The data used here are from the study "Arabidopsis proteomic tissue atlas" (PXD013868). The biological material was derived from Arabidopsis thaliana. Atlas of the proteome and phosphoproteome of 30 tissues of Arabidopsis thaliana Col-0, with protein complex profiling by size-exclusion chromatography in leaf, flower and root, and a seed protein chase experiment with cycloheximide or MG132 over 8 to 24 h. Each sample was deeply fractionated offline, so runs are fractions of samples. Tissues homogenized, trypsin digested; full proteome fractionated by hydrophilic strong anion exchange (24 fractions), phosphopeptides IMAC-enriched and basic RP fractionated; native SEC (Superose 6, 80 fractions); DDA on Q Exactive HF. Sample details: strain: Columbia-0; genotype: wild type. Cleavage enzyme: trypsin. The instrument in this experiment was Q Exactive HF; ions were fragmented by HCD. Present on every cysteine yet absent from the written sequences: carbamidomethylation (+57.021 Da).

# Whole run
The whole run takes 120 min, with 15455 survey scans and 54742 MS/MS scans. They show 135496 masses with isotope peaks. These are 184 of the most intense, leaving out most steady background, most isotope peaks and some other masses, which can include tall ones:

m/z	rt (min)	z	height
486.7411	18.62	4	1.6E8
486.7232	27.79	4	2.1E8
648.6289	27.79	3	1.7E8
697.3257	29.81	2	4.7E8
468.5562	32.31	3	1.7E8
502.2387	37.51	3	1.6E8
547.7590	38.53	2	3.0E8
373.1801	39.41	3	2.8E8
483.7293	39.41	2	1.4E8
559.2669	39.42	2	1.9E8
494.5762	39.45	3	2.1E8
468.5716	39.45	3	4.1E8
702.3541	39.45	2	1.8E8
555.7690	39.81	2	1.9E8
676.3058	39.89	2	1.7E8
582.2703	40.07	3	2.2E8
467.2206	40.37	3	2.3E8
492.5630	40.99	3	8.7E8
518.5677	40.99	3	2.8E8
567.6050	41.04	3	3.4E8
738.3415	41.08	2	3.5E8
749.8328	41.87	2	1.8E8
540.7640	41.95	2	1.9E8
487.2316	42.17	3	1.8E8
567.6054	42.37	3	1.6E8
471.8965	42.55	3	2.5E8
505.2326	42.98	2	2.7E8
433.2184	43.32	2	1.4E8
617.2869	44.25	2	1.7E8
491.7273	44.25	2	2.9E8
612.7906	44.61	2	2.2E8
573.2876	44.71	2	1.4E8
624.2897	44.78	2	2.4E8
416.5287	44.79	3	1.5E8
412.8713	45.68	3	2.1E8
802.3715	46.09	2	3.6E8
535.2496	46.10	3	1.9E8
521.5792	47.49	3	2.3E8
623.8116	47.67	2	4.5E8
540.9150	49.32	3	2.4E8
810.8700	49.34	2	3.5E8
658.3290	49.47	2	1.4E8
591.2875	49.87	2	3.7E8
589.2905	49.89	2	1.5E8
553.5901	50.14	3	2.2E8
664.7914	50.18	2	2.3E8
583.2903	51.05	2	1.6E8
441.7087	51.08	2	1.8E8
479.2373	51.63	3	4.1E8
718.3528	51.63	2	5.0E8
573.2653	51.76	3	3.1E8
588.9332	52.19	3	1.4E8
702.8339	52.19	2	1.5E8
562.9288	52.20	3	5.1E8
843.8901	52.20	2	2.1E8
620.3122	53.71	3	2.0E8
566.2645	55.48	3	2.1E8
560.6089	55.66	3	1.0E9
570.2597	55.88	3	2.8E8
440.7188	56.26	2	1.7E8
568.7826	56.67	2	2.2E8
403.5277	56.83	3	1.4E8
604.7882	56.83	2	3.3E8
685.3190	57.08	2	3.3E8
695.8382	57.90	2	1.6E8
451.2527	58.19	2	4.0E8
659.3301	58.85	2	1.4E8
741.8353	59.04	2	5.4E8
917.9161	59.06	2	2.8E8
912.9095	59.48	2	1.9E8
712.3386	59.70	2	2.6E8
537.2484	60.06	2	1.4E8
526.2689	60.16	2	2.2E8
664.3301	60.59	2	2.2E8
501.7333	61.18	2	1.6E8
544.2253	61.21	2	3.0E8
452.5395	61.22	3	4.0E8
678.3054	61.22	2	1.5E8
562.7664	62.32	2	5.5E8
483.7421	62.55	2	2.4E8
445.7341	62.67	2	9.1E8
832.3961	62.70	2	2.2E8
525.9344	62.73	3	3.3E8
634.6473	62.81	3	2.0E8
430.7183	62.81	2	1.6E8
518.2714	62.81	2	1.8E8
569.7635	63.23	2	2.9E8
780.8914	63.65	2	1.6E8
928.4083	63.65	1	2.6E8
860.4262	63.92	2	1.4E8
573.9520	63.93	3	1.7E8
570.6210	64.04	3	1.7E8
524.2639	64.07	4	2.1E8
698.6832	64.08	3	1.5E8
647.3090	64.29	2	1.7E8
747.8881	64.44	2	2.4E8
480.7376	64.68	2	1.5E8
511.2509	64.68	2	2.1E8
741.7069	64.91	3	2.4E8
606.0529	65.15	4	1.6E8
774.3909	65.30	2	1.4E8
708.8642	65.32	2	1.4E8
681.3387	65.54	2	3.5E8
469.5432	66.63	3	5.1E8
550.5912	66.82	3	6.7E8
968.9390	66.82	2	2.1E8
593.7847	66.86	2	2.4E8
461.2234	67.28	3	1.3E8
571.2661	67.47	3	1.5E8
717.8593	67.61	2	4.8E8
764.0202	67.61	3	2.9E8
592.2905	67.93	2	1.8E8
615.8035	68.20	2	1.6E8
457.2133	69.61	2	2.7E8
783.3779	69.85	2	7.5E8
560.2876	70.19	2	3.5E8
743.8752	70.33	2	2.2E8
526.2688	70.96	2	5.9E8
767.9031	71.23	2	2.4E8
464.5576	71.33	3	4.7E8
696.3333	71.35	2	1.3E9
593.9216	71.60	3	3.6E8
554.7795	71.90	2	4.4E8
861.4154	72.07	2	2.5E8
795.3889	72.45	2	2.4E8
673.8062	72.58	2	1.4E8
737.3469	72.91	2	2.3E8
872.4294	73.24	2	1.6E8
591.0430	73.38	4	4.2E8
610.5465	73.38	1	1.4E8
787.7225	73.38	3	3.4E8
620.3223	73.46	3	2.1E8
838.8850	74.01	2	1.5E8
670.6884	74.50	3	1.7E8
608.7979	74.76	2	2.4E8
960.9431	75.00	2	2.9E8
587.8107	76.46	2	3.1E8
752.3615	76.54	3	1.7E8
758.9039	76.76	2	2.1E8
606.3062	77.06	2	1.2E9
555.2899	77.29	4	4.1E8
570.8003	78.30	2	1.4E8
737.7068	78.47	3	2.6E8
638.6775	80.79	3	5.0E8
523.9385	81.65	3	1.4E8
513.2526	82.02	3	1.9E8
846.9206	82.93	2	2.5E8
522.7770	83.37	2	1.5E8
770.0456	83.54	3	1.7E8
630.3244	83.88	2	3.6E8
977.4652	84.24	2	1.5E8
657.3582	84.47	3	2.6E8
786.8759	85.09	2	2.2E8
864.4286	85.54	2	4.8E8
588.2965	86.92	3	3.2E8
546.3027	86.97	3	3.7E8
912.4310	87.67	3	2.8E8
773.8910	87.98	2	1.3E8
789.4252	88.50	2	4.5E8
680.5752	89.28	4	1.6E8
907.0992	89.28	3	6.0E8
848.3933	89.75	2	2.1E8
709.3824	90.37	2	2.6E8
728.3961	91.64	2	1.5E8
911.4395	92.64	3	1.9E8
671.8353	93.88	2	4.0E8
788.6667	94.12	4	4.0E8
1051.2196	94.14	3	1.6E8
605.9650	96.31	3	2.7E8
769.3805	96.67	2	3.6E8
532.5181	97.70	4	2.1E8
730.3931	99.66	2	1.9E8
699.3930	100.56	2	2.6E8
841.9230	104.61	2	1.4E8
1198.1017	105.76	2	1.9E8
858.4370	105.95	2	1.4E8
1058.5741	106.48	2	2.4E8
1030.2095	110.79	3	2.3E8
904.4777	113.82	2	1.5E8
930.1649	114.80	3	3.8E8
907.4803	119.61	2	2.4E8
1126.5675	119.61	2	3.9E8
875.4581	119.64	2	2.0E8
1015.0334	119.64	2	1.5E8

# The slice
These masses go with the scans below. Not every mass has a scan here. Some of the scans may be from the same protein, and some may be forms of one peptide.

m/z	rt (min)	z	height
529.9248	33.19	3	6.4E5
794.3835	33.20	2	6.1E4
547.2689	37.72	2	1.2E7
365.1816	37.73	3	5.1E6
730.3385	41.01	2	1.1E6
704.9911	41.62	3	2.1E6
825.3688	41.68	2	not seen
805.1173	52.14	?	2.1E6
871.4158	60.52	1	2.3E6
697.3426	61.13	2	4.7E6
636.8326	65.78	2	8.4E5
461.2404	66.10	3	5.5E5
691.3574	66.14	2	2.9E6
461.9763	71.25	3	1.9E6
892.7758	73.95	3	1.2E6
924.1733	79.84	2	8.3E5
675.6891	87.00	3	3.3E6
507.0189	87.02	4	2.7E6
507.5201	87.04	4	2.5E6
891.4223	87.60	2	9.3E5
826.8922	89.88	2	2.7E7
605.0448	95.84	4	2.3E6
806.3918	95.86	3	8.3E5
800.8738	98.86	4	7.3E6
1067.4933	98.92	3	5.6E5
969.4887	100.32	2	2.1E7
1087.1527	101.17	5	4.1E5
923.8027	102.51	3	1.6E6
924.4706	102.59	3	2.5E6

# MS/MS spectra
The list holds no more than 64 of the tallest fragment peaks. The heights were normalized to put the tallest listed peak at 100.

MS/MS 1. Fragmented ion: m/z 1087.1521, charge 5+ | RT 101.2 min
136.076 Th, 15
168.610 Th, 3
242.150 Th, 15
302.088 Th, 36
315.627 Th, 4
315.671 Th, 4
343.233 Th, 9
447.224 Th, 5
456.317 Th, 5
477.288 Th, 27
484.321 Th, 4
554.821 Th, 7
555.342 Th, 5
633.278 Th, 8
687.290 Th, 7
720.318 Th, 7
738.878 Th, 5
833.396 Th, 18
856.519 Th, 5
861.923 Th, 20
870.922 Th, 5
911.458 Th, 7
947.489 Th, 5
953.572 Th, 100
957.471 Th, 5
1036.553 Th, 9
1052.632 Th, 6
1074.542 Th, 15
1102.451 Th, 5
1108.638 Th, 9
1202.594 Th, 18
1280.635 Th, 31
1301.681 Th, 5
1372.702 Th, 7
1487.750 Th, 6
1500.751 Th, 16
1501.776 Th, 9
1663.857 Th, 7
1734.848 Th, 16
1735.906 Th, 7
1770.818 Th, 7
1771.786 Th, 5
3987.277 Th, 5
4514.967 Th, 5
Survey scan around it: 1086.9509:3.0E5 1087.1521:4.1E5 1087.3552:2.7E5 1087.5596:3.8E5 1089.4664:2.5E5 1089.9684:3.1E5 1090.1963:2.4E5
Best hit: not identified

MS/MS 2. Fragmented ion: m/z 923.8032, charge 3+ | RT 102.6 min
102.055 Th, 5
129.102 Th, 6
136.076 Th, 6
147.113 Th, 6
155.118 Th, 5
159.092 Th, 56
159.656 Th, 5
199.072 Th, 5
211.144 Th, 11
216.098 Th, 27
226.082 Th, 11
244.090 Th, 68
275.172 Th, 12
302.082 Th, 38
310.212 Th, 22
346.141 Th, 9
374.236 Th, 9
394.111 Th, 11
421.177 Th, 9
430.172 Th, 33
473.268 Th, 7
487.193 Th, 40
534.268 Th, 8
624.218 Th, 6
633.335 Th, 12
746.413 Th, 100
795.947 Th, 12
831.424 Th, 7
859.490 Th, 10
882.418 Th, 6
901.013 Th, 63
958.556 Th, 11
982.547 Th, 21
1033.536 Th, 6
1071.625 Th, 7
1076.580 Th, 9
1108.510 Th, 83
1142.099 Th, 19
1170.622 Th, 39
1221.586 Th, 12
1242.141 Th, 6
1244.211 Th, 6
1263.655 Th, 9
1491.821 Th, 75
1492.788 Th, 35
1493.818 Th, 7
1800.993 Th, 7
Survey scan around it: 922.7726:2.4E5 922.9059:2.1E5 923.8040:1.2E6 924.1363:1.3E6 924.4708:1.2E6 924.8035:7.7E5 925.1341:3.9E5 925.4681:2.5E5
Best hit: NEWGMSTYPLVPGHEIVGVVTEVGAK
Certainty: very strong, 99%
Other candidates: none
Peaks accounted for: 102.055 = Imm-E, 129.102 = y1-H2O, 136.076 = Imm-Y, 147.113 = y1, 159.092 = Imm-W, 211.144 = internal PL, 216.098 = a2, 226.082 = b2-H2O, 244.090 = b2, 275.172 = y3, 310.212 = internal PLV, 374.236 = y4, 430.172 = b3, 487.193 = b4, 534.268 = internal PGHEI, 633.335 = internal PGHEIV, 746.413 = y15²⁺, 795.947 = y16²⁺, 859.490 = y9, 901.013 = y18²⁺, 958.556 = y10, 982.547 = y19²⁺, 1071.625 = y11, 1076.580 = y21²⁺, 1142.099 = y22²⁺, 1170.622 = y23²⁺, 1263.655 = y24²⁺, 1491.821 = y15

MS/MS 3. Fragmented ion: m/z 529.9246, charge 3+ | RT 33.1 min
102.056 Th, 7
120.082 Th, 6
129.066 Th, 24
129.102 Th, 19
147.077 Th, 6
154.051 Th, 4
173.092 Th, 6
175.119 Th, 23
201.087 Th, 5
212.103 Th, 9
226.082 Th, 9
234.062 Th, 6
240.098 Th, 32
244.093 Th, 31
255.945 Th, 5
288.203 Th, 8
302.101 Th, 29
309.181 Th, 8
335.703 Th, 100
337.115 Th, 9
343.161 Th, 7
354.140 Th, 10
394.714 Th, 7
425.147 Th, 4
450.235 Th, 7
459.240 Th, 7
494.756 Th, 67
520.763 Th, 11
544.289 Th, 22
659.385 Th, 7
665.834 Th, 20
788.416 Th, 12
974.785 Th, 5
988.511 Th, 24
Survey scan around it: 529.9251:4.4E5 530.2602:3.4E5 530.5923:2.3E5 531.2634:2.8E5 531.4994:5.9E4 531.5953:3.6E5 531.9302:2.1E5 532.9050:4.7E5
Best hit: EQNEVAEENEKLR
Certainty: very strong, 99%
Other candidates: none
Peaks accounted for: 102.056 = a1, 173.092 = internal AE-CO, 175.119 = y1, 201.087 = internal AE, 226.082 = internal NE-H2O, 240.098 = b2-H2O, 244.093 = internal NE, 288.203 = y2, 343.161 = internal NEV, 354.140 = b3-H2O, 394.714 = y6²⁺, 450.235 = y7-H2O²⁺, 459.240 = y7²⁺, 494.756 = y8²⁺, 544.289 = y9²⁺, 659.385 = y5, 665.834 = y11²⁺, 788.416 = y6, 988.511 = y8

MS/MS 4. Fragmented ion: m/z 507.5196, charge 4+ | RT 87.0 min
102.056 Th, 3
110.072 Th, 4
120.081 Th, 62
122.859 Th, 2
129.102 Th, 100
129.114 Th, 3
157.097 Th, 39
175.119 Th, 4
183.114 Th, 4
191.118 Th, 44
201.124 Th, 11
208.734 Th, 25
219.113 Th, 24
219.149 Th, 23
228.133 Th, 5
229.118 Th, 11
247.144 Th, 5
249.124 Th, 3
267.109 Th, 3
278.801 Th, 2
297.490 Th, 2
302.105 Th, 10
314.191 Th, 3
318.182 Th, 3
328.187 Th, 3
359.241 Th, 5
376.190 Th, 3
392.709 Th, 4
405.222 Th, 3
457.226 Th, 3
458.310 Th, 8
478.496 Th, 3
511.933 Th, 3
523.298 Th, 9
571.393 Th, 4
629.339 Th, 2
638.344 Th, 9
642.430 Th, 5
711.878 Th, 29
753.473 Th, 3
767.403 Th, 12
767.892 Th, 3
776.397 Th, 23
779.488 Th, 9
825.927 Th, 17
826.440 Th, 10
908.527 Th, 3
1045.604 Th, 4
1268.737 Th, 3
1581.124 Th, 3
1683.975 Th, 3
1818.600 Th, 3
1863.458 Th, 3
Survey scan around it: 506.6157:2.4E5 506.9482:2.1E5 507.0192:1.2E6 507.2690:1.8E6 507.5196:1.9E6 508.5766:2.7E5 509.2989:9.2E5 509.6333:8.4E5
Best hit: GVAFVEFTEHEHALVALR via the M+2 peak
Certainty: very strong, 99%
Other candidates: none
Peaks accounted for: 102.056 = Imm-E, 110.072 = Imm-H, 120.081 = Imm-F, 129.102 = a2, 129.114 = Imm-R, 157.097 = b2, 175.119 = y1, 191.118 = internal AF-CO, 201.124 = internal VE-CO, 219.113 = internal AF, 219.149 = internal FV-CO, 228.133 = b3, 229.118 = internal VE, 247.144 = internal FV, 249.124 = internal FT, 267.109 = internal EH, 318.182 = internal VAF, 359.241 = y3, 458.310 = y4, 523.298 = y9²⁺, 571.393 = y5, 629.339 = y11-H2O²⁺, 638.344 = y11²⁺, 642.430 = y6, 711.878 = y12²⁺, 767.892 = y13-NH3²⁺, 776.397 = y13²⁺, 779.488 = y7, 825.927 = y14²⁺, 908.527 = y8

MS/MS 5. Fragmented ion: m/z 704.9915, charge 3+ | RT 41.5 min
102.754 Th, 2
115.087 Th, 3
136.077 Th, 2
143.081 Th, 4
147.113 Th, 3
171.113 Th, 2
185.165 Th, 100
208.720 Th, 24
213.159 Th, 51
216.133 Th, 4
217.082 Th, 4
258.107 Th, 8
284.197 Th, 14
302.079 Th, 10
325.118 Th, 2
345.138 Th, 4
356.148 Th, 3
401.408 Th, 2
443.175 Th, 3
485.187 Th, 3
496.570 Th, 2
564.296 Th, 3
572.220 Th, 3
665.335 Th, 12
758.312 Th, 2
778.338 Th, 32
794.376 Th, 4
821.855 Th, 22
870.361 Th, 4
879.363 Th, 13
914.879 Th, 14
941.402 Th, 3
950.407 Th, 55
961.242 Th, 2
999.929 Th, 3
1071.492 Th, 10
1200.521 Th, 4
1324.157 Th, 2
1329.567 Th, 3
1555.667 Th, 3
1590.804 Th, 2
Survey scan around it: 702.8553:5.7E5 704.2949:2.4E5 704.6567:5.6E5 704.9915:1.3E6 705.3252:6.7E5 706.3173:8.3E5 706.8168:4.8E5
Best hit: LVAADSPEEENYETCTRK via the M+1 peak
Certainty: very strong, 99%
Other candidates: none
Peaks accounted for: 115.087 = internal AA-CO, 136.077 = Imm-Y, 143.081 = internal AA, 147.113 = y1, 171.113 = internal VA, 185.165 = a2, 213.159 = b2, 258.107 = internal AAD, 284.197 = b3, 345.138 = internal AADS, 443.175 = internal SPEE, 485.187 = internal PEEE, 564.296 = y4, 665.335 = y5, 778.338 = y12²⁺, 794.376 = y6, 821.855 = y13²⁺, 870.361 = y14-H2O²⁺, 879.363 = y14²⁺, 914.879 = y15²⁺, 941.402 = y16-H2O²⁺, 950.407 = y16²⁺, 999.929 = y17²⁺, 1071.492 = y8, 1200.521 = y9, 1329.567 = y10, 1555.667 = y12

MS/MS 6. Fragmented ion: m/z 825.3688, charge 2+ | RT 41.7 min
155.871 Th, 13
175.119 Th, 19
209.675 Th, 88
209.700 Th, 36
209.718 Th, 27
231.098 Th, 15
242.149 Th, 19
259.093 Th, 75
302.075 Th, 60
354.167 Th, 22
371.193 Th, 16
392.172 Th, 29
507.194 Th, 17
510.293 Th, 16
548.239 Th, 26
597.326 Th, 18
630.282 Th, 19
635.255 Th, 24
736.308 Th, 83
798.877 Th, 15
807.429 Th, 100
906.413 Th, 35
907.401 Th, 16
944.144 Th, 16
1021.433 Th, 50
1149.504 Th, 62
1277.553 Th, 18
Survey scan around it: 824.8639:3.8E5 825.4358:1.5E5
Best hit: EELQQN[Deamidated]GLTQDGCR via the M+1 peak
Certainty: strong, 90%
Other candidates: none
Peaks accounted for: 175.119 = y1, 231.098 = a2, 242.149 = internal LQ, 259.093 = b2, 354.167 = b3-H2O, 371.193 = internal ELQ, 392.172 = y3, 507.194 = y4, 630.282 = y11-H2O²⁺, 635.255 = y5, 736.308 = y6, 906.413 = y8, 1021.433 = y9, 1149.504 = y10, 1277.553 = y11

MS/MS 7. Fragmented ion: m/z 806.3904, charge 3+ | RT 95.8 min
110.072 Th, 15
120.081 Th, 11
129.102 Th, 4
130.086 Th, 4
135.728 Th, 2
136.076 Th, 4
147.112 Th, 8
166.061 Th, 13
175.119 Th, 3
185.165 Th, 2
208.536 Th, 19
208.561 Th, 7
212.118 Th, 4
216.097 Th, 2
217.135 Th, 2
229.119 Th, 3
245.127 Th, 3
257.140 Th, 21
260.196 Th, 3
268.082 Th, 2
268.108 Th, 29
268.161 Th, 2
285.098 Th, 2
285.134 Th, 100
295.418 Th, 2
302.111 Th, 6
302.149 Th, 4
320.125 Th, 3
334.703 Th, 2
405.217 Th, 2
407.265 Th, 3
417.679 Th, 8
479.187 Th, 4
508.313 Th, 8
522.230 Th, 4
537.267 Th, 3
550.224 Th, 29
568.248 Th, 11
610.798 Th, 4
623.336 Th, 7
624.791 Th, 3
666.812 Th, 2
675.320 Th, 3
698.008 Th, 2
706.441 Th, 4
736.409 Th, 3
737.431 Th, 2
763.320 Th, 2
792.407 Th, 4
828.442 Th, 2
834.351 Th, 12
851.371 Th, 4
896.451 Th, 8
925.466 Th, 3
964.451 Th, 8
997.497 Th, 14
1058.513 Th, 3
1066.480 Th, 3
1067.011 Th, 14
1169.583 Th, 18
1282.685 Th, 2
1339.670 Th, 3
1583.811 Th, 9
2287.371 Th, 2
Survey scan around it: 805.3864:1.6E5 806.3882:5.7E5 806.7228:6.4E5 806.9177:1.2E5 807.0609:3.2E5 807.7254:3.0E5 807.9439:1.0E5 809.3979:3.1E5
Best hit: FHPDEHAPFGITATCLDTFIK
Certainty: very strong, 99%
Other candidates: none
Peaks accounted for: 110.072 = Imm-H, 120.081 = Imm-F, 129.102 = y1-H2O, 130.086 = y1-NH3, 147.112 = y1, 217.135 = internal PF-CO, 229.119 = internal LD, 245.127 = internal PF, 257.140 = a2, 260.196 = y2, 285.134 = b2, 302.149 = internal PFG, 407.265 = y3, 417.679 = b7²⁺, 479.187 = internal HPDE, 508.313 = y4, 550.224 = internal PDEHA, 568.248 = b10²⁺, 623.336 = y5, 624.791 = b11²⁺, 675.320 = b12²⁺, 763.320 = b6, 792.407 = y14²⁺, 834.351 = b7, 896.451 = y7, 997.497 = y8, 1058.513 = y19-NH3²⁺, 1067.011 = y19²⁺, 1169.583 = y10, 1583.811 = y14

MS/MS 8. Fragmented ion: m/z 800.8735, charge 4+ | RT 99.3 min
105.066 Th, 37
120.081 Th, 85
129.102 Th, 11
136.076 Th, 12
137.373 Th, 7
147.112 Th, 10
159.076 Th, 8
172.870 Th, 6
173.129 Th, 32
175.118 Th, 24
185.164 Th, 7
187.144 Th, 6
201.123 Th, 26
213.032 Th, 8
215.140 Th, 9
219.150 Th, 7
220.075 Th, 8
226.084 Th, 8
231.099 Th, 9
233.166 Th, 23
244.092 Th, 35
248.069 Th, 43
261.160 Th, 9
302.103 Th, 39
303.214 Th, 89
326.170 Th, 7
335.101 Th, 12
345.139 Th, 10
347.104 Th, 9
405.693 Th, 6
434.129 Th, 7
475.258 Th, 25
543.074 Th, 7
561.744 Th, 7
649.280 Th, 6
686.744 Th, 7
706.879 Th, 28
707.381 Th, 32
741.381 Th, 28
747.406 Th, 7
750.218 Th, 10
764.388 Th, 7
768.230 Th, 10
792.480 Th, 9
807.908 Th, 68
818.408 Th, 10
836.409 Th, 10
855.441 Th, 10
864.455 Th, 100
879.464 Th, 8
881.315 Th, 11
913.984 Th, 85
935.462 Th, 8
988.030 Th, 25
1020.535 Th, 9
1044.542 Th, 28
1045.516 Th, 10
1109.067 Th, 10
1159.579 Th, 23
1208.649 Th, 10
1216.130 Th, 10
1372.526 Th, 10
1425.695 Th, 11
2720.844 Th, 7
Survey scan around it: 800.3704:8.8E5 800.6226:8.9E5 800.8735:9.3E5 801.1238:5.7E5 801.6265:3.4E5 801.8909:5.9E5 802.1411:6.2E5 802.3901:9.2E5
Best hit: SCSSCGEITENFVLSDLRLPDVEDGDKR via the M+2 peak
Certainty: weak, 50%
Other candidates: SCSSCGELTENFVLSDLRLPDVEDGDKR via the M+2 peak, weak, 50%
The I/L forms fit the peaks equally well.
Peaks accounted for (best match): 120.081 = Imm-F, 173.129 = internal LS-CO, 175.118 = y1, 187.144 = internal IT-CO, 201.123 = internal LS, 215.140 = internal IT, 220.075 = a2, 226.084 = internal EN-H2O, 231.099 = internal TE, 244.092 = internal EN, 248.069 = b2, 303.214 = y2, 326.170 = internal LPD, 335.101 = b3, 345.139 = internal TEN, 347.104 = internal CGE, 475.258 = y4, 706.879 = y12²⁺, 707.381 = y12²⁺ isotope, 750.218 = b7-H2O, 764.388 = y13²⁺, 768.230 = b7, 807.908 = y14²⁺, 818.408 = y7, 855.441 = y15-H2O²⁺, 864.455 = y15²⁺, 881.315 = b8, 913.984 = y16²⁺, 1044.542 = y18²⁺, 1109.067 = y19²⁺, 1159.579 = y20²⁺, 1216.130 = y21²⁺, 1372.526 = b12

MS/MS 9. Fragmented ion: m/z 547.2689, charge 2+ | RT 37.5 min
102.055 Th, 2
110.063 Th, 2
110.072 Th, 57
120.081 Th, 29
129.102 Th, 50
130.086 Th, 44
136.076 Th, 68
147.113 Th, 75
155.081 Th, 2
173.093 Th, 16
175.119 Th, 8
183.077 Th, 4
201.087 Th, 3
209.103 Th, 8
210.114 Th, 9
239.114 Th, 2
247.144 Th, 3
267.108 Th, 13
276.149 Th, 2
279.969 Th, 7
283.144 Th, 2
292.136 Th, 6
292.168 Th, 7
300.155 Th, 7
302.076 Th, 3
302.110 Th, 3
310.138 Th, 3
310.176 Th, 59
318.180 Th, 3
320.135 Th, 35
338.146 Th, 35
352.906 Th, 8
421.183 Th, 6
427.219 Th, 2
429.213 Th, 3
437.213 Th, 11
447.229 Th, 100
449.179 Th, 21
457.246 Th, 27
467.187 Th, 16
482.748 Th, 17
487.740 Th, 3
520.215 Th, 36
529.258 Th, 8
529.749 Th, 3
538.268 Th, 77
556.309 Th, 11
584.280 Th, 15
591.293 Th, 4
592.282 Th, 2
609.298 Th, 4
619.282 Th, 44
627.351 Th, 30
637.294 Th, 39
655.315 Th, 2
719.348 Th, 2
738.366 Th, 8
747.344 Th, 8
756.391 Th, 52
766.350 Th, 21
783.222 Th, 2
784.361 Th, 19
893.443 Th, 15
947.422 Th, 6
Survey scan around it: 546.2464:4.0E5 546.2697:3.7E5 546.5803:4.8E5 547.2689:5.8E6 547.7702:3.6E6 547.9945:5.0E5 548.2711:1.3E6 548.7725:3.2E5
Best hit: EAHEAVFYK
Certainty: very strong, 99%
Other candidates: none
Peaks accounted for: 102.055 = a1, 110.072 = Imm-H, 120.081 = Imm-F, 129.102 = y1-H2O, 130.086 = y1-NH3, 136.076 = Imm-Y, 147.113 = y1, 173.093 = a2, 183.077 = b2-H2O, 201.087 = b2, 209.103 = internal AH, 239.114 = internal HE-CO, 247.144 = internal VF, 267.108 = internal HE, 300.155 = internal EAV, 310.176 = y2, 318.180 = internal AVF, 320.135 = b3-H2O, 338.146 = b3, 437.213 = internal HEAV, 447.229 = y7²⁺, 449.179 = b4-H2O, 457.246 = y3, 467.187 = b4, 482.748 = y8²⁺, 520.215 = b5-H2O, 538.268 = precursor-H2O²⁺, 556.309 = y4, 609.298 = a6, 619.282 = b6-H2O, 627.351 = y5, 637.294 = b6, 756.391 = y6, 766.350 = b7-H2O, 784.361 = b7, 893.443 = y7, 947.422 = b8

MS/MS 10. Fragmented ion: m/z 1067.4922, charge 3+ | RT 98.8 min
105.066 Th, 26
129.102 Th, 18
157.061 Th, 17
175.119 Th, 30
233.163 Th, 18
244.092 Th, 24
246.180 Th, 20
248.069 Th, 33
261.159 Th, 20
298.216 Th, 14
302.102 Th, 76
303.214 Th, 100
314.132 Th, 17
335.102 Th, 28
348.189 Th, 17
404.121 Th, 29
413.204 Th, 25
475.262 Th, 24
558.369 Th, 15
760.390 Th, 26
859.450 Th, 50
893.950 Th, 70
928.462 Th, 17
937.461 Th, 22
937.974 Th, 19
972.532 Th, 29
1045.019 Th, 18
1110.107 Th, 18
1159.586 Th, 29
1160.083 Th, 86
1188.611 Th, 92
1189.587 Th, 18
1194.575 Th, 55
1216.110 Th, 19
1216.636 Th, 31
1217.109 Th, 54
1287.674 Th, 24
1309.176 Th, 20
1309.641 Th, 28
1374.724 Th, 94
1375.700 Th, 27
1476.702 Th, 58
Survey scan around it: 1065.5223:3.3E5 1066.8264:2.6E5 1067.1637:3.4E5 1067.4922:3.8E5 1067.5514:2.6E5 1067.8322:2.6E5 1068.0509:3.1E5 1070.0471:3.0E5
Best hit: SCSSCGEITEN[Deamidated]FVLSDLRLPDVEDGDKR via the M+1 peak
Certainty: strong, 85%
Other candidates: none
Peaks accounted for: 175.119 = y1, 248.069 = b2, 303.214 = y2, 335.102 = b3, 404.121 = b4-H2O, 475.262 = y4, 1045.019 = y18²⁺, 1160.083 = y20²⁺, 1216.636 = y21²⁺, 1309.641 = y23²⁺, 1476.702 = y26²⁺

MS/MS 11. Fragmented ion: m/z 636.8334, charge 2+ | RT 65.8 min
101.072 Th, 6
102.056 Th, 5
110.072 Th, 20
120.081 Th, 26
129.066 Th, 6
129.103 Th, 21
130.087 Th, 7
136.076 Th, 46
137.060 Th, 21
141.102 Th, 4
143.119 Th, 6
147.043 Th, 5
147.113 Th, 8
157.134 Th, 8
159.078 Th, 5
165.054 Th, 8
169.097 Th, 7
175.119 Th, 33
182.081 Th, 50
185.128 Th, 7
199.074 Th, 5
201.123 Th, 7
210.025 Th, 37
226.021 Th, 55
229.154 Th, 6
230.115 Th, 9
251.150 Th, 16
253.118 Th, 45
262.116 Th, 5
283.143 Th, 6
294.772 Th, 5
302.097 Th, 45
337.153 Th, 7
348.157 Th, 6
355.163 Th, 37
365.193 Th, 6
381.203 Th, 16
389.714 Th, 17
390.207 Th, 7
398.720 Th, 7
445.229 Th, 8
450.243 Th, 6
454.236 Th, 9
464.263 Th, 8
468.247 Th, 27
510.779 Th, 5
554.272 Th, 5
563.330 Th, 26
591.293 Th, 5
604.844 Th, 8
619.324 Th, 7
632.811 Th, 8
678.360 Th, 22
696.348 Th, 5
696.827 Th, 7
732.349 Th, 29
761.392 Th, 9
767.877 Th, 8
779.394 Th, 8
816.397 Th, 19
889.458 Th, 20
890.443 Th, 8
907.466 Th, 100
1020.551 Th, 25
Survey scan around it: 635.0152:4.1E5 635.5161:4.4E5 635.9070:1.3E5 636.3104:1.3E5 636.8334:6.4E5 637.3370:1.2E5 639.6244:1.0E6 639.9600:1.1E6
Best hit: LHNVVDTQIAY
Certainty: very strong, 99%
Other candidates: none
Peaks accounted for: 101.072 = Imm-Q, 110.072 = Imm-H, 136.076 = Imm-Y, 157.134 = internal IA-CO, 182.081 = y1, 185.128 = internal IA, 230.115 = internal TQ, 251.150 = b2, 253.118 = y2, 365.193 = b3, 381.203 = b7-H2O²⁺, 390.207 = b7²⁺, 445.229 = b8-H2O²⁺, 454.236 = b8²⁺, 464.263 = b4, 510.779 = b9²⁺, 563.330 = b5, 678.360 = b6, 761.392 = b7-H2O, 889.458 = b8-H2O, 890.443 = b8-NH3, 907.466 = b8, 1020.551 = b9

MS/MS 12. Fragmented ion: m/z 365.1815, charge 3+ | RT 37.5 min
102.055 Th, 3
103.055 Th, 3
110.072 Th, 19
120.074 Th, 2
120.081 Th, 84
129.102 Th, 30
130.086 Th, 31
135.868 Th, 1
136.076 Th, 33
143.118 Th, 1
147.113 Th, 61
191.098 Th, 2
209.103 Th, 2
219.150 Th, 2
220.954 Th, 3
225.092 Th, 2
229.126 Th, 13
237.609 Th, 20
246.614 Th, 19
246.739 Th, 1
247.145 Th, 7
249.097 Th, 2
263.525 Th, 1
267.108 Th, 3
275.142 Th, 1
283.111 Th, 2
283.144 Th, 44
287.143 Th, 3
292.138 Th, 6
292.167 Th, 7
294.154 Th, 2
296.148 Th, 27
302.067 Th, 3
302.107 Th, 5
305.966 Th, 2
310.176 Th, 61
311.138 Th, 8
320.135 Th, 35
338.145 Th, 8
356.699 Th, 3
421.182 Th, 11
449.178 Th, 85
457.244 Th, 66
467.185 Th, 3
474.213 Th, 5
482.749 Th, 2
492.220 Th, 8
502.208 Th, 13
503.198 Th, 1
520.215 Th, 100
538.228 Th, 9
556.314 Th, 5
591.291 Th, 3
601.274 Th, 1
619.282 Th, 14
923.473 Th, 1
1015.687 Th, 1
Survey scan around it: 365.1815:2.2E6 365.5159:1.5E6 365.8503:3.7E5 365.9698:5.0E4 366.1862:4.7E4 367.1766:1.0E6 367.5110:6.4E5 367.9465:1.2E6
Same neutral mass as scan 9, at another charge and at about the same time. The peaks in common include that scan's b3, b4, y1, y2, y3, y4 and y8²⁺.
Best hit: EAHEAVFYK
Certainty: very strong, 98%
Other candidates: none
Peaks accounted for: 102.055 = a1, 110.072 = Imm-H, 120.081 = Imm-F, 129.102 = y1-H2O, 130.086 = y1-NH3, 136.076 = Imm-Y, 147.113 = y1, 209.103 = internal AH, 219.150 = internal VF-CO, 225.092 = b4-H2O²⁺, 229.126 = y3²⁺, 247.145 = internal VF, 249.097 = internal HE-H2O, 267.108 = internal HE, 283.144 = internal FY-CO, 292.167 = y2-H2O, 310.176 = y2, 311.138 = internal FY, 320.135 = b3-H2O, 338.145 = b3, 449.178 = b4-H2O, 457.244 = y3, 467.185 = b4, 474.213 = b8²⁺, 482.749 = y8²⁺, 520.215 = b5-H2O, 538.228 = b5, 556.314 = y4, 619.282 = b6-H2O

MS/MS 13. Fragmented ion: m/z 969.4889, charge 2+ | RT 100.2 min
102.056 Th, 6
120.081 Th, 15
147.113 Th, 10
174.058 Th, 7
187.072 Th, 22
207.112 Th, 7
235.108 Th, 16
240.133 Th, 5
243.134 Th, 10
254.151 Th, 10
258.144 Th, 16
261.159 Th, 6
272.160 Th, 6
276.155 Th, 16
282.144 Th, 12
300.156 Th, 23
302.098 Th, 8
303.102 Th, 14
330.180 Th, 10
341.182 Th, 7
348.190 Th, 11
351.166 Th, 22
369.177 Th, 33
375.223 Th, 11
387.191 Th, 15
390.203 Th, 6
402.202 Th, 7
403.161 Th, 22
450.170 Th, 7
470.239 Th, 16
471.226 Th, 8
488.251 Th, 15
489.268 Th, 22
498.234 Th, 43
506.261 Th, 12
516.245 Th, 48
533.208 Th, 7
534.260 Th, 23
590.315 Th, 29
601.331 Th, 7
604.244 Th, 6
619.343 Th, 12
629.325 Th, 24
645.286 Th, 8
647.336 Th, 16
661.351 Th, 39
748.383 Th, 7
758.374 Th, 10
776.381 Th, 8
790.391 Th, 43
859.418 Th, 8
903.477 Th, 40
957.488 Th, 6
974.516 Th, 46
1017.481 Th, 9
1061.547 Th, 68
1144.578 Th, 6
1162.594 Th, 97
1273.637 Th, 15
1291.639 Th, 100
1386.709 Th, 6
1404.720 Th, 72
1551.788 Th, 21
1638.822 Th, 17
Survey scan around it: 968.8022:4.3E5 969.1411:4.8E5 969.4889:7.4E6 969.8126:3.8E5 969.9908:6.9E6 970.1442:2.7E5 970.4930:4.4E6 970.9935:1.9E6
Best hit: EGLSFLETSALEATNVEK
Certainty: very strong, 99%
Other candidates: none
Peaks accounted for: 102.056 = a1, 120.081 = Imm-F, 147.113 = y1, 187.072 = b2, 207.112 = internal SF-CO, 235.108 = internal SF, 243.134 = internal LE, 258.144 = y2-H2O, 261.159 = internal FL, 272.160 = a3, 276.155 = y2, 282.144 = b3-H2O, 300.156 = b3, 330.180 = internal LSF-H2O, 348.190 = internal LSF, 369.177 = b4-H2O, 375.223 = y3, 387.191 = b4, 390.203 = internal FLE, 489.268 = y4, 506.261 = a5, 516.245 = b5-H2O, 534.260 = b5, 590.315 = y5, 619.343 = a6, 629.325 = b6-H2O, 647.336 = b6, 661.351 = y6, 748.383 = a7, 758.374 = b7-H2O, 776.381 = b7, 790.391 = y7, 859.418 = b8-H2O, 903.477 = y8, 957.488 = y9-NH3, 974.516 = y9, 1017.481 = b10-H2O, 1061.547 = y10, 1144.578 = y11-H2O, 1162.594 = y11, 1273.637 = y12-H2O, 1291.639 = y12, 1386.709 = y13-H2O, 1404.720 = y13, 1551.788 = y14, 1638.822 = y15

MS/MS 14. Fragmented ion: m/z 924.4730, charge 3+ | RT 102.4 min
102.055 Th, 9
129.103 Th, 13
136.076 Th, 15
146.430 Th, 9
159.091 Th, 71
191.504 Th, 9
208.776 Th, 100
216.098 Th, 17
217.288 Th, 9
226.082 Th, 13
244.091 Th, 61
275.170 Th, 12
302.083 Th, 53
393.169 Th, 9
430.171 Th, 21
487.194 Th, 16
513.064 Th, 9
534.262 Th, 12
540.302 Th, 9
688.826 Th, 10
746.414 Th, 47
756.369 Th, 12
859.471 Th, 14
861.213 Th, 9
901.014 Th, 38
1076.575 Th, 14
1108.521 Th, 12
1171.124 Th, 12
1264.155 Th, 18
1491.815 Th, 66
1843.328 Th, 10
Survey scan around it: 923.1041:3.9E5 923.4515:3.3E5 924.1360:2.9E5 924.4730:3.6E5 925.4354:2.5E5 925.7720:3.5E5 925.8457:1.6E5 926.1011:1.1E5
Best hit: NEWGMSTYPLVPGHEIVGVVTEVGAK via the M+2 peak
Certainty: strong, 90%
Other candidates: none
Peaks accounted for: 102.055 = Imm-E, 129.103 = y1-H2O, 136.076 = Imm-Y, 159.091 = Imm-W, 216.098 = a2, 226.082 = b2-H2O, 244.091 = b2, 275.170 = y3, 430.171 = b3, 487.194 = b4, 746.414 = y15²⁺, 901.014 = y18²⁺, 1076.575 = y21²⁺, 1491.815 = y15

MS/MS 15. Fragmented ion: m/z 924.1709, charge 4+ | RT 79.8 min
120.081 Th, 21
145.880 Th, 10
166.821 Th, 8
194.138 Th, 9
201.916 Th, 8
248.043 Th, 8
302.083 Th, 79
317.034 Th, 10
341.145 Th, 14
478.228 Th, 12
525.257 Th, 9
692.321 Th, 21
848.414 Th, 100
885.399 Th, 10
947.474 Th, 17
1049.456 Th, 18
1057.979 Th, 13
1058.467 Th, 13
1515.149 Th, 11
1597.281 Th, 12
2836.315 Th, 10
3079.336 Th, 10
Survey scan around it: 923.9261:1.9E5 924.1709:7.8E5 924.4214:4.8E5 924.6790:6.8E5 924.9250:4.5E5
Best hit: no reliable match

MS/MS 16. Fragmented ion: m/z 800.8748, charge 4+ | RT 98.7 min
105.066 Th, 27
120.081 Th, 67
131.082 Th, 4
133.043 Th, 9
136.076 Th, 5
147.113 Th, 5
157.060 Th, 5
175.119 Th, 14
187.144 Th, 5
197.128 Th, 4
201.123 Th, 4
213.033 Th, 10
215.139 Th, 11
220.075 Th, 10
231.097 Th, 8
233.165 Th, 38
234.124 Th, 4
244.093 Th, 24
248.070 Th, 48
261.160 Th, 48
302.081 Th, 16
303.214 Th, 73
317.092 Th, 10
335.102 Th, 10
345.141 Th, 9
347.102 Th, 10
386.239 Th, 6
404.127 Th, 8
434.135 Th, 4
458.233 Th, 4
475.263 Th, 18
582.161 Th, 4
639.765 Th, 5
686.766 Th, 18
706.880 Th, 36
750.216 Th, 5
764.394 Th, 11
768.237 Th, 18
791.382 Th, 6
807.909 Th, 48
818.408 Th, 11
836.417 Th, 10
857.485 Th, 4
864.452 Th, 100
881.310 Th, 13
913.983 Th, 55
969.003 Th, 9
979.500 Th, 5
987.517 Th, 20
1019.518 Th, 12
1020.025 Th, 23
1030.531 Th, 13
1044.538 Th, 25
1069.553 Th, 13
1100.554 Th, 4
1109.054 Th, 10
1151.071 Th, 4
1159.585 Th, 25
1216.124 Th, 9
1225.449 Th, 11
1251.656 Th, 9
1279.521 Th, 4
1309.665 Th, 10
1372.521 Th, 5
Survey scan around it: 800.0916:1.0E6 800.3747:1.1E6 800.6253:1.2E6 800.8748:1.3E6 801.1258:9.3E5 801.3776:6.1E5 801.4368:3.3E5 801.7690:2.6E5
Best hit: SCSSCGEITENFVLSDLRLPDVEDGDKR via the M+2 peak
Certainty: weak, 50%
Other candidates: SCSSCGELTENFVLSDLRLPDVEDGDKR via the M+2 peak, weak, 50%
The I/L forms fit the peaks equally well.
Peaks accounted for (best match): 120.081 = Imm-F, 133.043 = Imm-C(cam), 175.119 = y1, 187.144 = internal IT-CO, 197.128 = internal IT-H2O, 201.123 = internal LS, 215.139 = internal IT, 220.075 = a2, 231.097 = internal TE, 244.093 = internal EN, 248.070 = b2, 303.214 = y2, 317.092 = b3-H2O, 335.102 = b3, 345.141 = internal TEN, 347.102 = internal CGE, 404.127 = b4-H2O, 434.135 = internal SCGE, 458.233 = y4-NH3, 475.263 = y4, 582.161 = b5, 706.880 = y12²⁺, 750.216 = b7-H2O, 764.394 = y13²⁺, 768.237 = b7, 807.909 = y14²⁺, 818.408 = y7, 864.452 = y15²⁺, 881.310 = b8, 913.983 = y16²⁺, 987.517 = y17²⁺, 1044.538 = y18²⁺, 1100.554 = y19-NH3²⁺, 1109.054 = y19²⁺, 1151.071 = y20-NH3²⁺, 1159.585 = y20²⁺, 1216.124 = y21²⁺, 1225.449 = b11, 1372.521 = b12

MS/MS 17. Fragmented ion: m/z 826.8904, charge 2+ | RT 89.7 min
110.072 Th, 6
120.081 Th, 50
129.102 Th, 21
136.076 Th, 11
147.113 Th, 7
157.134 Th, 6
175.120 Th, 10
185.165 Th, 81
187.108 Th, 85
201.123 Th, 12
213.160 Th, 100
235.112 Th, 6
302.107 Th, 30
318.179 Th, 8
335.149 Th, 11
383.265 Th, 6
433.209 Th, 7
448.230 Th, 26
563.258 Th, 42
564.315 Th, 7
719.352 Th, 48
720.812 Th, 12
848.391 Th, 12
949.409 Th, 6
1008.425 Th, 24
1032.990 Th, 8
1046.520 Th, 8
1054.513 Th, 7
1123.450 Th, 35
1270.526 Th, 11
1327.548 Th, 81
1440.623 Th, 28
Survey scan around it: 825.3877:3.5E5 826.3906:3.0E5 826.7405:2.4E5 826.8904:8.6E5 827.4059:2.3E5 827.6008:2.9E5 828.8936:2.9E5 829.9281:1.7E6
Best hit: LVIGFDCEGVDLCR
Certainty: very strong, 99%
Other candidates: none
Peaks accounted for: 120.081 = Imm-F, 175.120 = y1, 185.165 = a2, 213.160 = b2, 318.179 = internal IGF, 335.149 = y2, 383.265 = b4, 433.209 = internal IGFD, 448.230 = y3, 563.258 = y4, 719.352 = y6, 720.812 = y12²⁺, 848.391 = y7, 1008.425 = y8, 1123.450 = y9, 1270.526 = y10, 1327.548 = y11, 1440.623 = y12

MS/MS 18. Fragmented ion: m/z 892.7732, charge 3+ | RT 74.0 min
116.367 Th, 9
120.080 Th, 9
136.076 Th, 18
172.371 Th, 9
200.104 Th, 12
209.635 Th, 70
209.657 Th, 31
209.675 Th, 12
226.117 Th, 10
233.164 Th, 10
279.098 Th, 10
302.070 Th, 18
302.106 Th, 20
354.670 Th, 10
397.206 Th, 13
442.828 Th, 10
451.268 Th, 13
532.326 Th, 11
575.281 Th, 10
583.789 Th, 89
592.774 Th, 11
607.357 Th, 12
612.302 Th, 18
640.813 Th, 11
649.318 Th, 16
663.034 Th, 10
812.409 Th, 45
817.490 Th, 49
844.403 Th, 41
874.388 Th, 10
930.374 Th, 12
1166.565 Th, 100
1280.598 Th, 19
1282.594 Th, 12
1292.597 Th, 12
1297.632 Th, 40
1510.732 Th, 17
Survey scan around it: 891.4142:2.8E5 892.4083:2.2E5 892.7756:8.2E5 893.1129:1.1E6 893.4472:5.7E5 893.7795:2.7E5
Best hit: VIHTVGPIYDSDVNPQESLTNSYK
Certainty: strong, 90%
Other candidates: none
Peaks accounted for: 136.076 = Imm-Y, 226.117 = internal PQ, 279.098 = internal YD, 397.206 = y3, 451.268 = b4, 532.326 = b5-H2O, 575.281 = y10-NH3²⁺, 583.789 = y10²⁺, 607.357 = b6, 612.302 = y5, 640.813 = y11²⁺, 649.318 = b12²⁺, 812.409 = y7, 817.490 = b8, 1166.565 = y10, 1280.598 = y11, 1297.632 = b12, 1510.732 = b14

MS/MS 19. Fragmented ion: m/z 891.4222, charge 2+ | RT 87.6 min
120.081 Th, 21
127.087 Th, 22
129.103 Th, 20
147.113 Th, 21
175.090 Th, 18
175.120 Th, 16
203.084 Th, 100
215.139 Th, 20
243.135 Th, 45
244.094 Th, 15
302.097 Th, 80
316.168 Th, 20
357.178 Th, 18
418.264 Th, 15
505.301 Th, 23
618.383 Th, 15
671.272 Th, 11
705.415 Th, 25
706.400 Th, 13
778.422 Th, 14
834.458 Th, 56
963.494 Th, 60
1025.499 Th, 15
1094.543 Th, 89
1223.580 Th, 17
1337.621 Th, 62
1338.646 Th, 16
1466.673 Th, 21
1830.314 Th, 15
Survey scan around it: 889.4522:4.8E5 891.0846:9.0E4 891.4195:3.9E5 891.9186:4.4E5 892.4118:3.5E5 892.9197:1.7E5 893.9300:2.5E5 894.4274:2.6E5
Best hit: AMLENEMEESLSGTIK
Certainty: very strong, 99%
Other candidates: none
Peaks accounted for: 129.103 = y1-H2O, 147.113 = y1, 175.090 = a2, 203.084 = b2, 215.139 = internal TI, 243.135 = internal LE, 244.094 = internal EN, 316.168 = b3, 357.178 = internal LEN, 418.264 = y4, 505.301 = y5, 618.383 = y6, 671.272 = b6-NH3, 705.415 = y7, 834.458 = y8, 963.494 = y9, 1094.543 = y10, 1223.580 = y11, 1337.621 = y12, 1466.673 = y13

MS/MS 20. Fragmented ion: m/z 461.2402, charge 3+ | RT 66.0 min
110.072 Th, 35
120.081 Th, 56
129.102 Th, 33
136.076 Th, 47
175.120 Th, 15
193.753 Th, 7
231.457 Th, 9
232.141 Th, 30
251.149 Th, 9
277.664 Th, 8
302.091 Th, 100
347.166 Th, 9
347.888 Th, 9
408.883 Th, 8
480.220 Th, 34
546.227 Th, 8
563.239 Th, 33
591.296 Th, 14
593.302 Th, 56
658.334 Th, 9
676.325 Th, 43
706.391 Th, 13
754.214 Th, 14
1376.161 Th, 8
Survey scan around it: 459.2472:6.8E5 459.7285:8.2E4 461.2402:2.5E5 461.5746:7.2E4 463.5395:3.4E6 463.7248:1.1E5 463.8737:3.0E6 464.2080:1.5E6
Best hit: HLDNLLLTDDGR
Certainty: very strong, 99%
Other candidates: none
Peaks accounted for: 110.072 = Imm-H, 175.120 = y1, 232.141 = y2, 251.149 = b2, 347.166 = y3, 480.220 = b4, 563.239 = y5, 593.302 = b5, 676.325 = y6, 706.391 = b6

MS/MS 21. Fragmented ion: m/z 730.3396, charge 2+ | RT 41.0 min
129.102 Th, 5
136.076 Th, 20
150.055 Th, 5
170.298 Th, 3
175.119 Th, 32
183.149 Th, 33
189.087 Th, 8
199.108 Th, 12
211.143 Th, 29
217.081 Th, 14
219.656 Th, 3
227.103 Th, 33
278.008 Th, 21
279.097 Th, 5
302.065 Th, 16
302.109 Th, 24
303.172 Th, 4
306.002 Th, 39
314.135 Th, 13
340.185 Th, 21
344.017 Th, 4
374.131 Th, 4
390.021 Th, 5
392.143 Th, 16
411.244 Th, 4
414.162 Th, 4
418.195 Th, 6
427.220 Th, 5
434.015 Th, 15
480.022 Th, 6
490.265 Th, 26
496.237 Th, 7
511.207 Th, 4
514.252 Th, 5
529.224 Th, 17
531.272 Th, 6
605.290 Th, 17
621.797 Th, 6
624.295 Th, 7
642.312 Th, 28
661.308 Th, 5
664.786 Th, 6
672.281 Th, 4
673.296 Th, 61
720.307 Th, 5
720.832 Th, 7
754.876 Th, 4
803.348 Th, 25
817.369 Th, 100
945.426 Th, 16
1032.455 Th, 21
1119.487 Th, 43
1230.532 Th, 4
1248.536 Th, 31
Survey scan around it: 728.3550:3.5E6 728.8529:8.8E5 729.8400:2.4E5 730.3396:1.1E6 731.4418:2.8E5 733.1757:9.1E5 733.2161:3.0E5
Best hit: LPESSQPDDSLDR via the M+1 peak
Certainty: very strong, 99%
Other candidates: none
Peaks accounted for: 175.119 = y1, 183.149 = a2, 189.087 = internal ES-CO, 199.108 = internal PE-CO, 211.143 = b2, 217.081 = internal ES, 227.103 = internal PE, 314.135 = internal PES, 340.185 = b3, 427.220 = b4, 490.265 = y4, 496.237 = b5-H2O, 514.252 = b5, 529.224 = internal PESSQ, 605.290 = y5, 624.295 = b6-H2O, 642.312 = b6, 664.786 = y12-NH3²⁺, 673.296 = y12²⁺, 720.307 = y6, 720.832 = precursor-H2O²⁺, 817.369 = y7, 945.426 = y8, 1032.455 = y9, 1119.487 = y10, 1230.532 = y11-H2O, 1248.536 = y11

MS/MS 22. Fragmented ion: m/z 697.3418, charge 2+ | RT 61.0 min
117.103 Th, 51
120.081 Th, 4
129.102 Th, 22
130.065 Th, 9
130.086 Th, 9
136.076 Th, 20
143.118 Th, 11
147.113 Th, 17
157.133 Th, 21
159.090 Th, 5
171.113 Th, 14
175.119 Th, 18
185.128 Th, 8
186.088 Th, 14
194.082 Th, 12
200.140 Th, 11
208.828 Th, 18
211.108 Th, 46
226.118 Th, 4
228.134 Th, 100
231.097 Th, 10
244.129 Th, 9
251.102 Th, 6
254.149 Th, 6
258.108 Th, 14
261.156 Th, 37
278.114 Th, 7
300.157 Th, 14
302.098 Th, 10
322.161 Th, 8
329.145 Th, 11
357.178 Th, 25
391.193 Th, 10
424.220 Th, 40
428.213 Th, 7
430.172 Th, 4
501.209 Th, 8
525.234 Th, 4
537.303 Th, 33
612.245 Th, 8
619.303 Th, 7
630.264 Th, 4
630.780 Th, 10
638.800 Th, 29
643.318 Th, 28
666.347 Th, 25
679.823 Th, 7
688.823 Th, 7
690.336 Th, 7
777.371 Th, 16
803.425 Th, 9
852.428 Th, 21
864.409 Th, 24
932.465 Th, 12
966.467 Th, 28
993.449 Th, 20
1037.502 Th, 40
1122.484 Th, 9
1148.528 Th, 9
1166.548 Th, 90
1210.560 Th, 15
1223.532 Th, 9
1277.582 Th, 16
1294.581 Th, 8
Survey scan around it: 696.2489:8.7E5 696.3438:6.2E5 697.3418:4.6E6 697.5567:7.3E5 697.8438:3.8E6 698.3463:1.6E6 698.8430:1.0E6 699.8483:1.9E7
Best hit: VQEANWELYNK
Certainty: very strong, 99%
Other candidates: none
Peaks accounted for: 129.102 = y1-H2O, 130.086 = y1-NH3, 136.076 = Imm-Y, 147.113 = y1, 159.090 = Imm-W, 186.088 = internal AN, 200.140 = a2, 211.108 = b2-NH3, 228.134 = b2, 244.129 = y2-NH3, 258.108 = internal QE, 261.156 = y2, 278.114 = internal YN, 329.145 = internal QEA, 357.178 = b3, 424.220 = y3, 428.213 = b4, 430.172 = internal NWE, 501.209 = internal EANW, 525.234 = b5-NH3, 537.303 = y4, 638.800 = y10-H2O²⁺, 666.347 = y5, 688.823 = precursor-NH3²⁺, 852.428 = y6, 966.467 = y7, 1037.502 = y8, 1148.528 = y9-H2O, 1166.548 = y9, 1277.582 = y10-NH3

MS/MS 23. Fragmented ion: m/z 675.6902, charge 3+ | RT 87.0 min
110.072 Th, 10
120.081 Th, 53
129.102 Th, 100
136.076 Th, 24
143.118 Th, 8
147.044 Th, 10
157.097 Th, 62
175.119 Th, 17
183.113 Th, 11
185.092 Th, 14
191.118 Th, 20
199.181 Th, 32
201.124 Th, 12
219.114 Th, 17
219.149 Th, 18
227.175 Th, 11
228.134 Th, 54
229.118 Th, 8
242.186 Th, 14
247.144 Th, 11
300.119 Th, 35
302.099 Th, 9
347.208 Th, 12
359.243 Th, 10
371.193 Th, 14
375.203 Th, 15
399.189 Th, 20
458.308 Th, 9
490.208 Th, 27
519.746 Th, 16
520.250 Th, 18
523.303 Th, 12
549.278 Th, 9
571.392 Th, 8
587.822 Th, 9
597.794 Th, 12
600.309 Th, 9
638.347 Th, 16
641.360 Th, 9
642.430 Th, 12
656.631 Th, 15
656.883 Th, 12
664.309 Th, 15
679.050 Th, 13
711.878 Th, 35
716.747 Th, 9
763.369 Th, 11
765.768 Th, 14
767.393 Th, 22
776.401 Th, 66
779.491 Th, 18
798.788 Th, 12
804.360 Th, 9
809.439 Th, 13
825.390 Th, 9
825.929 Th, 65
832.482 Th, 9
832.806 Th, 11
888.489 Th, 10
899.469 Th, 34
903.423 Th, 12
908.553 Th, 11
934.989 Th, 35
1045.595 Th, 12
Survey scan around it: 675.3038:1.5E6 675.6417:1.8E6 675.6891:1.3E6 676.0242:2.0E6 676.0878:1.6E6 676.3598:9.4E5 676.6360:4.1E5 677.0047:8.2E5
Best hit: GVAFVEFTEHEHALVALR
Certainty: very strong, 99%
Other candidates: none
Peaks accounted for: 110.072 = Imm-H, 120.081 = Imm-F, 129.102 = a2, 157.097 = b2, 175.119 = y1, 191.118 = internal AF-CO, 201.124 = internal VE-CO, 219.114 = internal AF, 219.149 = internal FV-CO, 228.134 = b3, 229.118 = internal VE, 247.144 = internal FV, 347.208 = a4, 359.243 = y3, 375.203 = b4, 458.308 = y4, 523.303 = y9²⁺, 571.392 = y5, 587.822 = y10²⁺, 638.347 = y11²⁺, 642.430 = y6, 711.878 = y12²⁺, 767.393 = y13-H2O²⁺, 776.401 = y13²⁺, 779.491 = y7, 825.929 = y14²⁺, 899.469 = y15²⁺, 934.989 = y16²⁺, 1045.595 = y9

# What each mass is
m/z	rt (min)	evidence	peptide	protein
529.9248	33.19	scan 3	EQNEVAEENEKLR	CRWN3
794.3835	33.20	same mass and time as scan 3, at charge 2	EQNEVAEENEKLR	CRWN3
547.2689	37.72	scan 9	EAHEAVFYK	CRWN3
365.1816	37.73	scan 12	EAHEAVFYK	CRWN3
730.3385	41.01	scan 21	LPESSQPDDSLDR via the M+1 peak	CRWN3
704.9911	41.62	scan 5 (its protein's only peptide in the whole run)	LVAADSPEEENYETCTRK via the M+1 peak	hypothetical protein (A0A7G2E7Z7) (rests on one peptide)
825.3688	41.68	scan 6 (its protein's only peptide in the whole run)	EELQQN[Deamidated]GLTQDGCR via the M+1 peak	hypothetical protein (A0A7G2E7Z7) (rests on one peptide)
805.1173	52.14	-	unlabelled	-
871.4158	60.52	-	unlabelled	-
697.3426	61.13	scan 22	VQEANWELYNK	4-alpha-glucanotransferase (A0A7G2FMU5) (or a close relative)
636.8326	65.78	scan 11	LHNVVDTQIAY	3'-5' exonuclease domain-containing protein / K homology domain-containing protein / KH domain-containing protein (A0A654EXC5)
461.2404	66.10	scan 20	HLDNLLLTDDGR	phosphatidylinositol 3-kinase (A0A7G2E222)
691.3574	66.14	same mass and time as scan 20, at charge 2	HLDNLLLTDDGR	phosphatidylinositol 3-kinase (A0A7G2E222)
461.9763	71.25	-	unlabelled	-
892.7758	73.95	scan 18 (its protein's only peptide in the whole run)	VIHTVGPIYDSDVNPQESLTNSYK	Appr-1-p processing enzyme family protein (Q8H114) (rests on one peptide)
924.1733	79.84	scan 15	unlabelled	-
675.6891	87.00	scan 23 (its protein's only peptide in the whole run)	GVAFVEFTEHEHALVALR	hypothetical protein (A0A7G2E7Z7) (rests on one peptide)
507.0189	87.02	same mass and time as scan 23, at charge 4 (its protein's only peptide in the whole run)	GVAFVEFTEHEHALVALR	hypothetical protein (A0A7G2E7Z7) (rests on one peptide)
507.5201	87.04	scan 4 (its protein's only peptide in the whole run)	GVAFVEFTEHEHALVALR via the M+2 peak	hypothetical protein (A0A7G2E7Z7) (rests on one peptide)
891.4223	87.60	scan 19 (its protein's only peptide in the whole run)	AMLENEMEESLSGTIK	At4g08455 (rests on one peptide)
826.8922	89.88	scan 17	LVIGFDCEGVDLCR	3'-5' exonuclease domain-containing protein / K homology domain-containing protein / KH domain-containing protein (A0A654EXC5)
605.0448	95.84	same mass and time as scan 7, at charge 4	FHPDEHAPFGITATCLDTFIK	phosphatidylinositol 3-kinase (A0A7G2E222)
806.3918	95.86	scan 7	FHPDEHAPFGITATCLDTFIK	phosphatidylinositol 3-kinase (A0A7G2E222)
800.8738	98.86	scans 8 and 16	SCSSCGEITENFVLSDLRLPDVEDGDKR via the M+2 peak (I or L uncertain)	CRWN3
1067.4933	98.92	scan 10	SCSSCGEITEN[Deamidated]FVLSDLRLPDVEDGDKR via the M+1 peak	CRWN3
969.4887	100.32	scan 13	EGLSFLETSALEATNVEK	RABA2C (or a close relative)
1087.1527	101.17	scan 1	unlabelled	-
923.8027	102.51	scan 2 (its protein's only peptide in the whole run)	NEWGMSTYPLVPGHEIVGVVTEVGAK	CAD8 (rests on one peptide)
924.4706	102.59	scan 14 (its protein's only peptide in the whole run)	NEWGMSTYPLVPGHEIVGVVTEVGAK via the M+2 peak	CAD8 (rests on one peptide)

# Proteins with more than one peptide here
- Scans 3, 8, 9, 10, 12, 16 and 21: 4 peptides of Protein CROWDED NUCLEI 3 (CRWN3, Q9CA42). These scans cover residues 230-238, 549-561, 722-749 and 804-816 of its 1085 residues.
- Scans 4, 5, 6 and 23: 3 peptides of hypothetical protein (AT9943_LOCUS7311, A0A7G2E7Z7). These scans cover residues 925-942, 1265-1278 and 1763-1780 of its 2347 residues.
- Scans 7 and 20: 2 peptides of phosphatidylinositol 3-kinase (AT9943_LOCUS4256, A0A7G2E222). These scans cover residues 645-665 and 683-694 of its 908 residues.
- Scans 11 and 17: 2 peptides of 3'-5' exonuclease domain-containing protein / K homology domain-containing protein / KH domain-containing protein (At2g25910, A0A654EXC5). These scans cover residues 56-69 and 131-141 of its 342 residues.